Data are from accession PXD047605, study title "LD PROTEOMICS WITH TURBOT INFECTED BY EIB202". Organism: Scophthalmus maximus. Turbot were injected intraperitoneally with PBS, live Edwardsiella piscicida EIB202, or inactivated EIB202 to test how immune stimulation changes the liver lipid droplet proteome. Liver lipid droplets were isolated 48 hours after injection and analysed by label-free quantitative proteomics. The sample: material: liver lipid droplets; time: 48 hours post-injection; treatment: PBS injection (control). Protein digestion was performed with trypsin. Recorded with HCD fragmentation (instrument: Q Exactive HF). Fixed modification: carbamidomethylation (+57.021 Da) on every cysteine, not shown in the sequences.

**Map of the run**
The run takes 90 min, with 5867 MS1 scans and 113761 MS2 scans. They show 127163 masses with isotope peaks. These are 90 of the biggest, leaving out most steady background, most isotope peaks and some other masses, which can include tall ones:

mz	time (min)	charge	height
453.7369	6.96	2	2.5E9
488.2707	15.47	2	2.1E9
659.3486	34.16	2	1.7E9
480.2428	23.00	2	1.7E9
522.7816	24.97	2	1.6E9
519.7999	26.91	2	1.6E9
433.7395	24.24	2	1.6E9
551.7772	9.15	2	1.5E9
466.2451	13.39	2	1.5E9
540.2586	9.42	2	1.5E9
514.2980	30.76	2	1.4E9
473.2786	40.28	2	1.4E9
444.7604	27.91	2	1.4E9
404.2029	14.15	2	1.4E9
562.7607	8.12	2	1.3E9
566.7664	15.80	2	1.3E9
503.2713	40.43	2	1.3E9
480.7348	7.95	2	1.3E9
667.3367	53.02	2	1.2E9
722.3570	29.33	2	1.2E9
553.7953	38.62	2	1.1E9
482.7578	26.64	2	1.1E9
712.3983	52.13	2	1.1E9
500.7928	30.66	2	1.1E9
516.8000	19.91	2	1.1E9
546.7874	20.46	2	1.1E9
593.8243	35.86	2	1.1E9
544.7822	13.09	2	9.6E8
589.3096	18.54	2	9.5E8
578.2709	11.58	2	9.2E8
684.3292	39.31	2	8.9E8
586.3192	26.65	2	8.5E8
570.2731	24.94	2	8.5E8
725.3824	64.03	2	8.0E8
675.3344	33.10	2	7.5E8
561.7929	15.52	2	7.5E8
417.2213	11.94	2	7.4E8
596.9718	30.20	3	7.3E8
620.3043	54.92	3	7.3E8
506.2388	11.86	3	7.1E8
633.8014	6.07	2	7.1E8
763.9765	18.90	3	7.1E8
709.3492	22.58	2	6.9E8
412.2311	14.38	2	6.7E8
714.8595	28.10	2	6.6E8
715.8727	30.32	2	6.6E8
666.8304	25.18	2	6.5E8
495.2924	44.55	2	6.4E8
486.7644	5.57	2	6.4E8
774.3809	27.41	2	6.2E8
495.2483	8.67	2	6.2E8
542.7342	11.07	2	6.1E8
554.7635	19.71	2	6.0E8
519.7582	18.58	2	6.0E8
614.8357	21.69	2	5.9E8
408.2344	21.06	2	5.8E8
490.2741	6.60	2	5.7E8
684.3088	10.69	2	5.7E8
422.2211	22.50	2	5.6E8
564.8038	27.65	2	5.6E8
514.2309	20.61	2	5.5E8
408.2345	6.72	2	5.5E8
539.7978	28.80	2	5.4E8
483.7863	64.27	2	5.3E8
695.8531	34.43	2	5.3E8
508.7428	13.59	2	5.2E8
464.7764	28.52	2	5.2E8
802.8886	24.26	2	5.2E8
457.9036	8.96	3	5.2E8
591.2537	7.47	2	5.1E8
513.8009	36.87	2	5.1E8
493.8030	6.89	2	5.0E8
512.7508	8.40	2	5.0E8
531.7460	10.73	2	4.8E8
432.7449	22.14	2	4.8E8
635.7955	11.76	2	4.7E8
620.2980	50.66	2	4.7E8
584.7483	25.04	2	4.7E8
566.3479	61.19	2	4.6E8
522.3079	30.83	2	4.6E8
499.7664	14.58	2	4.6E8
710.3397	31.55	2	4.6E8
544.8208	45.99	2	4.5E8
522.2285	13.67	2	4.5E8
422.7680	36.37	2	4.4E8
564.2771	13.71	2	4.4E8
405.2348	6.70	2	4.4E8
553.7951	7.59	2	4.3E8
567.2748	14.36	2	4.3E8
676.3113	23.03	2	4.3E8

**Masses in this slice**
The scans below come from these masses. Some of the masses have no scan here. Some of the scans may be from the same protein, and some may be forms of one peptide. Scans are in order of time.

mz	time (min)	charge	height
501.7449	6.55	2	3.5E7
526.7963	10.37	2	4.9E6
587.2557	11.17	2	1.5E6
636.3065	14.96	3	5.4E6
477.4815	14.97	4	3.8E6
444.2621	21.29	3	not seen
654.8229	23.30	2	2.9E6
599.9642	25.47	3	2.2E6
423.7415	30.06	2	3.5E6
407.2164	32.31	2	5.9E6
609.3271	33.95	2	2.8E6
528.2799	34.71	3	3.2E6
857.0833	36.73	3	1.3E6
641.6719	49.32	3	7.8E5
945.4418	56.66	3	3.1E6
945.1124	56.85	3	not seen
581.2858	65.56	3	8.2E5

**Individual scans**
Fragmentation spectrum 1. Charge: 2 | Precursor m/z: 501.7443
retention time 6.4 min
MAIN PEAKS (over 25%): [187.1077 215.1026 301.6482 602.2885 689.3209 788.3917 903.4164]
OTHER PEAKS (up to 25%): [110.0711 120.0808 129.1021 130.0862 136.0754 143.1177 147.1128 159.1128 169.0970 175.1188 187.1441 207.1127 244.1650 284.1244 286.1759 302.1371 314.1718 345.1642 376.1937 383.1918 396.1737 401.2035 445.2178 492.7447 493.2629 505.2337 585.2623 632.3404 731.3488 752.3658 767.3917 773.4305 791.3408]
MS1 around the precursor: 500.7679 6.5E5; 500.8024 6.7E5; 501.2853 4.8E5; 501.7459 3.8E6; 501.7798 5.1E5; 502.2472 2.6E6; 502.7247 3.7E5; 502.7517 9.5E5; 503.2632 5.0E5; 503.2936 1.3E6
Plausible peptides:
1. VDVSPESNR (high, 99%)
Protein: Aconitate hydratase, mitochondrial (F2P81_022057, A0A6A4RR74)
Ions assigned: y5 = 602.2885; y6 = 689.3209; y7 = 788.3917; b2 = 215.1026; a2 = 187.1077; y5++ = 301.6482; y8 = 903.4164; b3 = 314.1718; int(DVS) = 302.1371; y1 = 175.1188; y3 = 376.1937; y6++ = 345.1642; b4 = 401.2035; y4 = 505.2337; y5-NH3 = 585.2623; precursor-H2O++ = 492.7447; b4-H2O = 383.1918; int(DVS-H2O) = 284.1244; a3 = 286.1759

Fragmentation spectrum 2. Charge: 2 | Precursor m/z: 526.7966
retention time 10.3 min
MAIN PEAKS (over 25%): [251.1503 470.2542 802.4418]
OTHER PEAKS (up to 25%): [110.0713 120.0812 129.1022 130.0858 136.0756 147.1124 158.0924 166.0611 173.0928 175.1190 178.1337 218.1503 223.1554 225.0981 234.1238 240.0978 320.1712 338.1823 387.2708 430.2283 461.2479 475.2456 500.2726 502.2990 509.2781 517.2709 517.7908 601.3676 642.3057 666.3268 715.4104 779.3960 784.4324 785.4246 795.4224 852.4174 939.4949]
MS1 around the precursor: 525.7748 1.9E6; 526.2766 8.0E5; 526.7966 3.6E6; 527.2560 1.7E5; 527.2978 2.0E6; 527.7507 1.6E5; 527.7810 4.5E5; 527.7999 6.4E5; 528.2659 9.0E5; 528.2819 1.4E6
Plausible peptides:
1. LHSNVDIVR (high, 99%)
Protein: Aconitate hydratase, mitochondrial (F2P81_022057, A0A6A4RR74)
Ions assigned: y7 = 802.4418; b2 = 251.1503; y8++ = 470.2542; Imm-H = 110.0713; precursor-H2O++ = 517.7908; y8-H2O++ = 461.2479; a2 = 223.1554; y6 = 715.4104; y1 = 175.1190; y3 = 387.2708; y7-H2O = 784.4324; b3 = 338.1823; int(HS) = 225.0981; y5 = 601.3676; y4 = 502.2990; y8 = 939.4949; b3-H2O = 320.1712; b6 = 666.3268; y1-NH3 = 158.0924

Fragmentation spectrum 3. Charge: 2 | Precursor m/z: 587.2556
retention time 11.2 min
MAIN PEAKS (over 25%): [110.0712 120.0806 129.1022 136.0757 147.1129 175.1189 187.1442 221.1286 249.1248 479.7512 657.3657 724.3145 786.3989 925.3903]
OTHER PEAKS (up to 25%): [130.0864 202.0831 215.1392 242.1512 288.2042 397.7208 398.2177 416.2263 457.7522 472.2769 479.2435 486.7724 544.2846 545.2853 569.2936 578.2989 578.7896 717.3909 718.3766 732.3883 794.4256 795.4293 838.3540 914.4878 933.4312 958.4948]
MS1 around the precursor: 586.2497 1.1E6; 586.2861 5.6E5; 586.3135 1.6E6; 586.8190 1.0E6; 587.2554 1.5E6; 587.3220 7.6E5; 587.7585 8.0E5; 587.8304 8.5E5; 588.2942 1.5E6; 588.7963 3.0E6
Plausible peptides:
1. TFSNPSDYDK (fairly high, 85%)
Protein: Aconitate hydratase, mitochondrial (F2P81_022057, A0A6A4RR74)
Ions assigned: a2 = 221.1286; y8 = 925.3903; y6 = 724.3145; y1-H2O = 129.1022; Imm-F = 120.0806; Imm-Y = 136.0757; y1 = 147.1129; b2 = 249.1248; y7 = 838.3540; y1-NH3 = 130.0864

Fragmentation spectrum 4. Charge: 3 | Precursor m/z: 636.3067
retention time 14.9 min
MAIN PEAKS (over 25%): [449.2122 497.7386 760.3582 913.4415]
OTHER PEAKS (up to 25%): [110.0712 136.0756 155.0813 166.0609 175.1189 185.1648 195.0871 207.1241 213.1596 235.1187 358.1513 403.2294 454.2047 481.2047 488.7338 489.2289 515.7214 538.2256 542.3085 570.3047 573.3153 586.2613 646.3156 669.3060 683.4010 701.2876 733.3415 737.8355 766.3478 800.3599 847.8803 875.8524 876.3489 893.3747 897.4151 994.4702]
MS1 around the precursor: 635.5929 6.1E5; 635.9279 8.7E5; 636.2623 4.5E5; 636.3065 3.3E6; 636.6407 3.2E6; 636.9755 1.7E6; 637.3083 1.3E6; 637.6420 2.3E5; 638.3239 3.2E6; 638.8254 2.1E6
Plausible peptides:
1. IVYGHLDDPHNQDIDR (high, 99%)
Protein: Aconitate hydratase, mitochondrial (F2P81_022057, A0A6A4RR74)
Ions assigned: y8++ = 497.7386; b8 = 913.4415; y6 = 760.3582; y7++ = 449.2122; a2 = 185.1648; Imm-H = 110.0712; int(PH) = 235.1187; y14++ = 847.8803; y8 = 994.4702; y1 = 175.1189; b2 = 213.1596; int(HLDD) = 481.2047; y13++ = 766.3478; y7 = 897.4151; y12++ = 737.8355; y8-NH3++ = 489.2289; int(YGH) = 358.1513; y3 = 403.2294; Imm-Y = 136.0756; b5 = 570.3047; y5 = 646.3156; y8-H2O++ = 488.7338; y11++ = 669.3060; int(GH) = 195.0871; a5 = 542.3085; int(PH-CO) = 207.1241

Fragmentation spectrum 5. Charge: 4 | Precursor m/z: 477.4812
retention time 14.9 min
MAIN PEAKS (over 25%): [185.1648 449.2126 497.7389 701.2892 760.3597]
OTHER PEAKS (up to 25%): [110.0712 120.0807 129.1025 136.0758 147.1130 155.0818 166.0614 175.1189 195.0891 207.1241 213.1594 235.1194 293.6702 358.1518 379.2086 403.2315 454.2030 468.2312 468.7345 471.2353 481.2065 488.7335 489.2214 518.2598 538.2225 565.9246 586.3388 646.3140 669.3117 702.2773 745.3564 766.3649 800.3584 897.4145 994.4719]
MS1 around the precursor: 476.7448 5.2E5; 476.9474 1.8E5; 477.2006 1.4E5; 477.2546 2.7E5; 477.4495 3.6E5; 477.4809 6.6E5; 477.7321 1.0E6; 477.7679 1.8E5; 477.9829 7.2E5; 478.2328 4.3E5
Same neutral mass as scan 4, at another charge and at about the same time. Shared peaks include scan 4's y3, y5, y6, y7, y7++, y8, y8++ and y11++.
Plausible peptides:
1. IVYGHLDDPHNQDIDR (high, 99%)
Protein: Aconitate hydratase, mitochondrial (F2P81_022057, A0A6A4RR74)
Ions assigned: y8++ = 497.7389; a2 = 185.1648; y6 = 760.3597; y7++ = 449.2126; Imm-H = 110.0712; Imm-Y = 136.0758; int(PH) = 235.1194; y1 = 175.1189; int(HLDD) = 481.2065; int(YGH) = 358.1518; b2 = 213.1594; y11++ = 669.3117; y5 = 646.3140; y3 = 403.2315; y8-NH3++ = 489.2214; int(GH) = 195.0891; y8-H2O++ = 488.7335; y7 = 897.4145; int(YGHL) = 471.2353; y4 = 518.2598; y8 = 994.4719; int(PH-CO) = 207.1241

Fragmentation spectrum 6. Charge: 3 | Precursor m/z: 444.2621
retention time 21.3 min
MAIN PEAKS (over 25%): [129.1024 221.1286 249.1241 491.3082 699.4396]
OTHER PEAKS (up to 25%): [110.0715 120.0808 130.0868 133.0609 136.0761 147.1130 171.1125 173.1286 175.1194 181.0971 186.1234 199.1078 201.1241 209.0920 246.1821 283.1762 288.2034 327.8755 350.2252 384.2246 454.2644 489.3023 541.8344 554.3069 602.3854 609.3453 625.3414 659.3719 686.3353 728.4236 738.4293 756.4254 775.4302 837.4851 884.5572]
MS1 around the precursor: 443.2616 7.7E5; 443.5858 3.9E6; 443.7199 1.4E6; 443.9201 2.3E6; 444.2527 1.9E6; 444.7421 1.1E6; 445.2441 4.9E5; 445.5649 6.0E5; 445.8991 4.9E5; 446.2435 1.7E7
Plausible peptides:
1. TFTPGKPLTAAVK (high, 99%)
Protein: Aconitate hydratase, mitochondrial (F2P81_022057, A0A6A4RR74)
Ions assigned: a2 = 221.1286; y7 = 699.4396; y10++ = 491.3082; y1-H2O = 129.1024; b2 = 249.1241; Imm-F = 120.0808; y11++ = 541.8344; y1 = 147.1130; int(PGK) = 283.1762; int(GK) = 186.1234; y9 = 884.5572; y1-NH3 = 130.0868; y10+++ = 327.8755; int(TP-H2O) = 181.0971; y7++ = 350.2252; int(AV) = 171.1125; y5 = 489.3023; int(PLTAA) = 454.2644; int(TPGK) = 384.2246; y2 = 246.1821; y6 = 602.3854; int(TP) = 199.1078

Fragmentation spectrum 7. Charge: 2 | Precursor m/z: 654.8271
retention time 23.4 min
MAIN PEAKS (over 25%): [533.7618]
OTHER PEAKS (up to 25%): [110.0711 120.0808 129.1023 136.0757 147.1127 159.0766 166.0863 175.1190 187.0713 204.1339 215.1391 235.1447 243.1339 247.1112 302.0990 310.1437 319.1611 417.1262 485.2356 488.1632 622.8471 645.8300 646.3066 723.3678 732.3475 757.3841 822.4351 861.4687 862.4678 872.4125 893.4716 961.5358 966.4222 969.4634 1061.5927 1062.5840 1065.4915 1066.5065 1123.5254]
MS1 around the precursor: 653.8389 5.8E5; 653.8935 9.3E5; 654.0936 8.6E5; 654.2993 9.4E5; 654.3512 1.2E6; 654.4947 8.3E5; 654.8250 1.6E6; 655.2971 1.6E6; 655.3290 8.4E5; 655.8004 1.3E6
Plausible peptides:
1. LEPPN[Deamidated]GDELPAR (high, 98%)
Protein: Aconitate hydratase, mitochondrial (F2P81_022057, A0A6A4RR74)
Ions assigned: y10++ = 533.7618; y9++ = 485.2356; a2 = 215.1391; y9 = 969.4634; b2 = 243.1339; y7 = 757.3841; y10 = 1066.5065; y8 = 872.4125; int(GDE) = 302.0990; precursor-NH3++ = 646.3066; y1 = 175.1190; int(N[Deamidated]GDE) = 417.1262

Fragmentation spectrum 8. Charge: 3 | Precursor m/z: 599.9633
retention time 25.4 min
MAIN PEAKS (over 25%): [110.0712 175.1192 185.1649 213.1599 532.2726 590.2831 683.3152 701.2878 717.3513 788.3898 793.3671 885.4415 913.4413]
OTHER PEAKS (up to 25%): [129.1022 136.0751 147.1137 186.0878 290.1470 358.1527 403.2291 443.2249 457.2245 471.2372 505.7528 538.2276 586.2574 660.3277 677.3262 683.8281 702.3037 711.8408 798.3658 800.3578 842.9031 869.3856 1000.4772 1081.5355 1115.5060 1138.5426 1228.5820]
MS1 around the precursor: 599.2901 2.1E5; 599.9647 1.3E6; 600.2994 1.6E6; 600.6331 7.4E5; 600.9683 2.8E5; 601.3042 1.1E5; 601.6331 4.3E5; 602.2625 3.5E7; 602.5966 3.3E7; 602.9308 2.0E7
Plausible peptides:
1. IVYGHLDDPAGQEIDR (high, 99%)
Protein: a variant or close relative of Aconitate hydratase, mitochondrial (F2P81_022057, A0A6A4RR74)
Ions assigned: y6 = 717.3513; a2 = 185.1649; b8 = 913.4413; y8 = 885.4415; y14++ = 793.3671; y4 = 532.2726; y1 = 175.1192; b2 = 213.1599; y12++ = 683.3152; Imm-H = 110.0712; y7 = 788.3898; int(YGH) = 358.1527; y3 = 403.2291; y10 = 1115.5060; Imm-Y = 136.0751; y5 = 660.3277; y8++ = 443.2249; y11 = 1228.5820; y15++ = 842.9031; y2 = 290.1470; b9++ = 505.7528; b8++ = 457.2245; int(GQ) = 186.0878; y13++ = 711.8408; int(YGHL) = 471.2372; b10 = 1081.5355; y9 = 1000.4772; b11 = 1138.5426

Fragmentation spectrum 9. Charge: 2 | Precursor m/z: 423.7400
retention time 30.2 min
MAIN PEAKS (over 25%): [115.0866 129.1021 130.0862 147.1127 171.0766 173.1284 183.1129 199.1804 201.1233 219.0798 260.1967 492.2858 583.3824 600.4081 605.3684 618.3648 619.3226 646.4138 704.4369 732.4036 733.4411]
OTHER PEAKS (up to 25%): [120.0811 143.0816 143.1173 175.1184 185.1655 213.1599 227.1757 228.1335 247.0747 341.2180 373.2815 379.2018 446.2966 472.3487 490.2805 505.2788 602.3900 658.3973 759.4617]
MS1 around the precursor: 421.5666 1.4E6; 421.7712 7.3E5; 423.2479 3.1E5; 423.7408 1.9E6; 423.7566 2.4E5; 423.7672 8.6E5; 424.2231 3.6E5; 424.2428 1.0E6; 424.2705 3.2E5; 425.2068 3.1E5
Plausible peptides:
1. DMQVLIK (high, 99%)
Protein: Aconitate hydratase, mitochondrial (F2P81_022057, A0A6A4RR74)
Ions assigned: a2 = 219.0798; y1 = 147.1127; y5 = 600.4081; y5-NH3 = 583.3824; y1-NH3 = 130.0862; y2 = 260.1967; y1-H2O = 129.1021; y4 = 472.3487; y3 = 373.2815; int(QVL) = 341.2180; b2 = 247.0747

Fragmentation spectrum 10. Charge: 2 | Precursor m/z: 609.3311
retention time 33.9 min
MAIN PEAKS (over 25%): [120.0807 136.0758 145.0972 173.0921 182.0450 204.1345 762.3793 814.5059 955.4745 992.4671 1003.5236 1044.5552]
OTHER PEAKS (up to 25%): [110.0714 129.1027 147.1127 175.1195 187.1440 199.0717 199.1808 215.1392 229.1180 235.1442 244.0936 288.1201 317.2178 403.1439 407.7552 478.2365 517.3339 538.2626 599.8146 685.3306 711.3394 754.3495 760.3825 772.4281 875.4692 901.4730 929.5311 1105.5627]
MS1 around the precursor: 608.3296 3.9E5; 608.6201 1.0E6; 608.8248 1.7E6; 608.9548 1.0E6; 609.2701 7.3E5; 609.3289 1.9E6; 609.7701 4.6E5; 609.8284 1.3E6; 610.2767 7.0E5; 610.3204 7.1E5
Plausible peptides:
1. LTGALSGWTSPK (fairly high, 90%)
Protein: a variant or close relative of Aconitate hydratase, mitochondrial (F2P81_022057, A0A6A4RR74)
Ions assigned: y10 = 1003.5236; y7 = 762.3793; y1-H2O = 129.1027; a2 = 187.1440; y8 = 875.4692; y1 = 147.1127; b2 = 215.1392

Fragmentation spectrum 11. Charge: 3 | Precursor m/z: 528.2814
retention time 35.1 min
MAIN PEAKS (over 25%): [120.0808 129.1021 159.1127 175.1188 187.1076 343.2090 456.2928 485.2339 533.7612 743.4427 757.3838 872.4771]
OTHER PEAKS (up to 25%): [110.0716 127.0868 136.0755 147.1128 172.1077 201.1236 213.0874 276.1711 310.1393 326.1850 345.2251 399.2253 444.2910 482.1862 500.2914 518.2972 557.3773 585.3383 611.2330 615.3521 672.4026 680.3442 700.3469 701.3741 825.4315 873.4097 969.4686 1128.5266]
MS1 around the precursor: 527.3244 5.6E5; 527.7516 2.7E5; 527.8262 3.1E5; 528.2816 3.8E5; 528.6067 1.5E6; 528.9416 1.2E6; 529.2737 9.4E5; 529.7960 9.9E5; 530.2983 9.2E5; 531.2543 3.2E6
Plausible peptides:
1. FKLEPPNGDELPAR (high, 99%)
Protein: Aconitate hydratase, mitochondrial (F2P81_022057, A0A6A4RR74)
Ions assigned: y3 = 343.2090; Imm-F = 120.0808; y1 = 175.1188; y7 = 757.3838; y4 = 456.2928; b4 = 518.2972; y5 = 585.3383; y3++ = 172.1077; b5 = 615.3521; b2 = 276.1711; y3-NH3 = 326.1850; b4-H2O = 500.2914

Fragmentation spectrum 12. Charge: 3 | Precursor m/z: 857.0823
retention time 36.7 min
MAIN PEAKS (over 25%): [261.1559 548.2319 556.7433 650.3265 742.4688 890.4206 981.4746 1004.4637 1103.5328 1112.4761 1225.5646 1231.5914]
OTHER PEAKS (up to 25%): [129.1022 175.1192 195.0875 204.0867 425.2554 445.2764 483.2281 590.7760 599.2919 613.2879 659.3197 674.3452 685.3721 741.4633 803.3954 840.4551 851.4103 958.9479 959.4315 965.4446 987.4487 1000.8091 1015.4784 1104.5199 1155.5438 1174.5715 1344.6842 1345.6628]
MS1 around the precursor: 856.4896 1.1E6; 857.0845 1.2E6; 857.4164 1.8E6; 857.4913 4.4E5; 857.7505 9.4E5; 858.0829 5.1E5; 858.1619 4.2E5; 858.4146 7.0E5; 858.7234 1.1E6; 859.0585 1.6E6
Plausible peptides:
1. GHLDNISNNM[Oxidation]LIGAVNSENDAINK (high, 99%)
Protein: Aconitate hydratase, mitochondrial (F2P81_022057, A0A6A4RR74)
Ions assigned: y12 = 1231.5914; b10++ = 556.7433; y9 = 1004.4637; b10 = 1112.4761; y10 = 1103.5328; y8 = 890.4206; b10-NH3++ = 548.2319; y2 = 261.1559; b6 = 650.3265; b11 = 1225.5646; y13 = 1344.6842; b9++ = 483.2281; b11++ = 613.2879; y1-H2O = 129.1022; y6 = 674.3452; y11 = 1174.5715; b9 = 965.4446; b2 = 195.0875; y4 = 445.2764; y7 = 803.3954

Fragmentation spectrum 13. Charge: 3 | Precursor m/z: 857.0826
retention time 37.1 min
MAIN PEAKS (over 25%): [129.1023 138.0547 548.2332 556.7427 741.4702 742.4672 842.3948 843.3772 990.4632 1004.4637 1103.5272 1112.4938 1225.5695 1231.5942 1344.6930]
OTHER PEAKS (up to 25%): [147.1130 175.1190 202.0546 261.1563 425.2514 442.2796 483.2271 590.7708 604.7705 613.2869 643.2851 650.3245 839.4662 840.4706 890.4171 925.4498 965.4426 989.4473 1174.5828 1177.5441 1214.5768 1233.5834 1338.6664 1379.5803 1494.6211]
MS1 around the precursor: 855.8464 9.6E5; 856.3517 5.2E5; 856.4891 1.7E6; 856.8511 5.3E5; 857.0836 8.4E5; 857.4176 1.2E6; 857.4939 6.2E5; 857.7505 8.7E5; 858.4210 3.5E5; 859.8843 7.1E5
Same precursor as scan 12 and at about the same time. Recurring here: scan 12's b11++, y2, y8, y9, y10, y11, y12 and y13.
Plausible peptides:
1. GHLDNISNNM[Oxidation]LIGAVNSENDAINK (fairly high, 90%)
Protein: Aconitate hydratase, mitochondrial (F2P81_022057, A0A6A4RR74)
Ions assigned: y12 = 1231.5942; b10++ = 556.7427; y9 = 1004.4637; y13 = 1344.6930; b11 = 1225.5695; y10 = 1103.5272; b10 = 1112.4938; y1-H2O = 129.1023; b10-NH3++ = 548.2332; y8 = 890.4171; y2 = 261.1563; b6 = 650.3245; b11-NH3++ = 604.7705; y11 = 1174.5828; b9++ = 483.2271; b12 = 1338.6664; b9 = 965.4426; y1 = 147.1130; b11++ = 613.2869; y12-NH3 = 1214.5768

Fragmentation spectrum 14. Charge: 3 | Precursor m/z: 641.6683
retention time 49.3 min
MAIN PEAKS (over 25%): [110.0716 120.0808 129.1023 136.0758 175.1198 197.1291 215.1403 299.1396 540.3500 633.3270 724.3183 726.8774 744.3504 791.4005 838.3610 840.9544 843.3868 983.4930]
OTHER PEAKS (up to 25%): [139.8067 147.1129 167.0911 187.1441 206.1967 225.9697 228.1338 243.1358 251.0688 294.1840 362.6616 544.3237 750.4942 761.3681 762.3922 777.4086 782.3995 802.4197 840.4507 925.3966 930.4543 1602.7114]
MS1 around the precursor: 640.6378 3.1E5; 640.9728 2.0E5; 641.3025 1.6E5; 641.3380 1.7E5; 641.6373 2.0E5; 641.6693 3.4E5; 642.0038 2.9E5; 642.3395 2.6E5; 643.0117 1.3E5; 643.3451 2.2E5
Relative to scan 3, this peptide measures about 749.49 Da heavier. The peaks in common include that scan's y1, y6, y7 and y8.
Plausible peptides:
1. KQGLLPLTFSNPSDYDK (fairly high, 90%)
Protein: Aconitate hydratase, mitochondrial (F2P81_022057, A0A6A4RR74)
Ions assigned: b2-H2O++ = 120.0808; Imm-Y = 136.0758; y6 = 724.3183; b5 = 540.3500; y1-H2O = 129.1023; y7 = 838.3610; y1 = 147.1129; y8 = 925.3966; b7 = 750.4942; y6++ = 362.6616

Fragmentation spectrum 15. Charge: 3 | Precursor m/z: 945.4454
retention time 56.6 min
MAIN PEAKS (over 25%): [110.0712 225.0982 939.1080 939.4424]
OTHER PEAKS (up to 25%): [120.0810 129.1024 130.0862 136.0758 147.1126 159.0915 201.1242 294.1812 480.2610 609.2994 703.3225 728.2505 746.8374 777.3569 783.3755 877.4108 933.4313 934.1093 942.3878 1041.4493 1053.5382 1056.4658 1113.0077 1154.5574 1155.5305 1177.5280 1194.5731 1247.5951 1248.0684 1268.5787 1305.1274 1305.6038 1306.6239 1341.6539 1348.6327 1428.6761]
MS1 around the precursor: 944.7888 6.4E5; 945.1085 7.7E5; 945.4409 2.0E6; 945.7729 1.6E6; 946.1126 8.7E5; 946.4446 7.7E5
Plausible peptides:
1. HSDGSEDTLVLNHSFNETQIEWFK at M+1 (high, 99%)
Protein: Aconitate hydratase, mitochondrial (F2P81_022057, A0A6A4RR74)
Ions assigned: Imm-H = 110.0712; precursor-NH3+++ = 939.4424; b2 = 225.0982; precursor-H2O+++ = 939.1080; y11 = 1428.6761; Imm-W = 159.0915; y2 = 294.1812; b9 = 942.3878; b21++ = 1177.5280; y23++ = 1348.6327; b10 = 1041.4493; y3 = 480.2610; b12 = 1268.5787; y22++ = 1305.1274; y10 = 1341.6539; y1 = 147.1126; y12++ = 783.3755; b19++ = 1056.4658; b13++ = 703.3225; Imm-F = 120.0810; y1-H2O = 129.1024; b14++ = 746.8374; y9 = 1194.5731; y4 = 609.2994; y17++ = 1053.5382; y1-NH3 = 130.0862; b7 = 728.2505; b20++ = 1113.0077; y21++ = 1247.5951

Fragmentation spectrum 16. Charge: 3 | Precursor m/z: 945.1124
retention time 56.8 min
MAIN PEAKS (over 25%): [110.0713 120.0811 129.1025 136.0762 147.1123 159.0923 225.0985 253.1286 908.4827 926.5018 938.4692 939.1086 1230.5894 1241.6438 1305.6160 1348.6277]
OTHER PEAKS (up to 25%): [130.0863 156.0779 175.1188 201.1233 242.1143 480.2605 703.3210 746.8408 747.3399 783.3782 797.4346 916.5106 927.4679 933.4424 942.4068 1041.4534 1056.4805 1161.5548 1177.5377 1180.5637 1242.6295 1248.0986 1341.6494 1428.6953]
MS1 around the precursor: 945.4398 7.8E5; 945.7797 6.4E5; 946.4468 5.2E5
Plausible peptides:
1. HSDGSEDTLVLNHSFNETQIEWFK (fairly high, 90%)
Protein: Aconitate hydratase, mitochondrial (F2P81_022057, A0A6A4RR74)
Ions assigned: Imm-H = 110.0713; precursor-H2O+++ = 939.1086; y23++ = 1348.6277; Imm-F = 120.0811; b2 = 225.0985; y1 = 147.1123; y1-H2O = 129.1025; Imm-W = 159.0923; b21++ = 1177.5377; y11 = 1428.6953; b10 = 1041.4534; b14++ isotope = 747.3399; y1-NH3 = 130.0863; b14++ = 746.8408; b19++ = 1056.4805; y10 = 1341.6494; y3 = 480.2605; b13++ = 703.3210; y12++ = 783.3782

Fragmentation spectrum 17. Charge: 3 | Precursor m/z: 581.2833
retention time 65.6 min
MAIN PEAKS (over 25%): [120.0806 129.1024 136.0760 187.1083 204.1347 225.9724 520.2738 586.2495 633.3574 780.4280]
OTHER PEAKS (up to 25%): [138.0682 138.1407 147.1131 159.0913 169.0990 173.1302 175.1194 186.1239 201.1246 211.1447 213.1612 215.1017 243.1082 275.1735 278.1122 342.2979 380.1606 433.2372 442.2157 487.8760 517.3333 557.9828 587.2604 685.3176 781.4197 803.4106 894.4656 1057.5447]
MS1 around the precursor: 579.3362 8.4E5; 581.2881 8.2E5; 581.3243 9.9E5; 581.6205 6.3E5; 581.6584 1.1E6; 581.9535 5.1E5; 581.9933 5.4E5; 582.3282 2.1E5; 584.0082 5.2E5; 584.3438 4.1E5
Plausible peptides:
1. DVNQEVYNFLSSAGAK (high, 98%)
Protein: Aconitate hydratase, mitochondrial (F2P81_022057, A0A6A4RR74)
Ions assigned: Imm-F = 120.0806; y6 = 520.2738; Imm-Y = 136.0760; y7 = 633.3574; a2 = 187.1083; y8 = 780.4280; y1-H2O = 129.1024; b5 = 586.2495; y9 = 894.4656; y2-NH3 = 201.1246; y1 = 147.1131; b6 = 685.3176; int(YN) = 278.1122; y5 = 433.2372; int(NQ) = 243.1082; b2 = 215.1017; y10 = 1057.5447; y3 = 275.1735

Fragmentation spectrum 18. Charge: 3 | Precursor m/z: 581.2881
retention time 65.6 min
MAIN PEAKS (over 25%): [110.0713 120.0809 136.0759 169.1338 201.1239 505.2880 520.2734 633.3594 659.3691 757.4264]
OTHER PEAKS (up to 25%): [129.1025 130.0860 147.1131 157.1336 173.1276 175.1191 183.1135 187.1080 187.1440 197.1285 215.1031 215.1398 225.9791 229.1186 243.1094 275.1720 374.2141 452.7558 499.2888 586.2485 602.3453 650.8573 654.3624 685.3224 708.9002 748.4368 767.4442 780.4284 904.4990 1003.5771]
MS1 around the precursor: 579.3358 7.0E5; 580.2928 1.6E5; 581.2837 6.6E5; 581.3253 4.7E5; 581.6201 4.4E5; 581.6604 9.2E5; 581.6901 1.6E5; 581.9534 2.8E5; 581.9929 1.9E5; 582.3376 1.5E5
The same precursor as scan 17 and at about the same time. Recurring here: scan 17's b2, b5, b6, y1, y3, y6, y7 and y8.
Plausible peptides:
1. DVNQEVYNFLSSAGAK (fairly high, 90%)
Protein: Aconitate hydratase, mitochondrial (F2P81_022057, A0A6A4RR74)
Ions assigned: Imm-F = 120.0809; y6 = 520.2734; Imm-Y = 136.0759; y2-NH3 = 201.1239; y7 = 633.3594; a2 = 187.1080; y1 = 147.1131; y1-H2O = 129.1025; b5 = 586.2485; b2 = 215.1031; y1-NH3 = 130.0860; b6 = 685.3224; y8 = 780.4284; y3 = 275.1720
Probable second peptide in the scan: LDPVNSIVHLLQEHK [z=3] - b2 = 229.1186; y5 = 654.3624; y6 = 767.4442; y7 = 904.4990; y8 = 1003.5771

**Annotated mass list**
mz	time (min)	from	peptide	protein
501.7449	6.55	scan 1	VDVSPESNR	Aconitate hydratase, mitochondrial (A0A6A4RR74)
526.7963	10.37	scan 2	LHSNVDIVR	Aconitate hydratase, mitochondrial (A0A6A4RR74)
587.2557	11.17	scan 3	TFSNPSDYDK	Aconitate hydratase, mitochondrial (A0A6A4RR74)
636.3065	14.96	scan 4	IVYGHLDDPHNQDIDR	Aconitate hydratase, mitochondrial (A0A6A4RR74)
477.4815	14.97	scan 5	IVYGHLDDPHNQDIDR	Aconitate hydratase, mitochondrial (A0A6A4RR74)
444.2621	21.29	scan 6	TFTPGKPLTAAVK	Aconitate hydratase, mitochondrial (A0A6A4RR74)
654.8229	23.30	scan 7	LEPPN[Deamidated]GDELPAR	Aconitate hydratase, mitochondrial (A0A6A4RR74)
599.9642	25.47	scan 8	IVYGHLDDPAGQEIDR	a variant or close relative of Aconitate hydratase, mitochondrial (A0A6A4RR74)
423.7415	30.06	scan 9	DMQVLIK	Aconitate hydratase, mitochondrial (A0A6A4RR74)
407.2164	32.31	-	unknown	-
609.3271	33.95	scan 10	LTGALSGWTSPK	a variant or close relative of Aconitate hydratase, mitochondrial (A0A6A4RR74)
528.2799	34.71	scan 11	FKLEPPNGDELPAR	Aconitate hydratase, mitochondrial (A0A6A4RR74)
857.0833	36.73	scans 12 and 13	GHLDNISNNM[Oxidation]LIGAVNSENDAINK	Aconitate hydratase, mitochondrial (A0A6A4RR74)
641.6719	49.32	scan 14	KQGLLPLTFSNPSDYDK	Aconitate hydratase, mitochondrial (A0A6A4RR74)
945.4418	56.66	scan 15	HSDGSEDTLVLNHSFNETQIEWFK at M+1	Aconitate hydratase, mitochondrial (A0A6A4RR74)
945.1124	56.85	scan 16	HSDGSEDTLVLNHSFNETQIEWFK	Aconitate hydratase, mitochondrial (A0A6A4RR74)
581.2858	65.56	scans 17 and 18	DVNQEVYNFLSSAGAK	Aconitate hydratase, mitochondrial (A0A6A4RR74)

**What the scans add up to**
- Scans 1, 2, 3, 4, 5, 6, 7, 8, 9, 10, 11, 12, 13, 14, 15, 16, 17 and 18: 14 peptides of Aconitate hydratase, mitochondrial (F2P81_022057, A0A6A4RR74) or of its close relatives.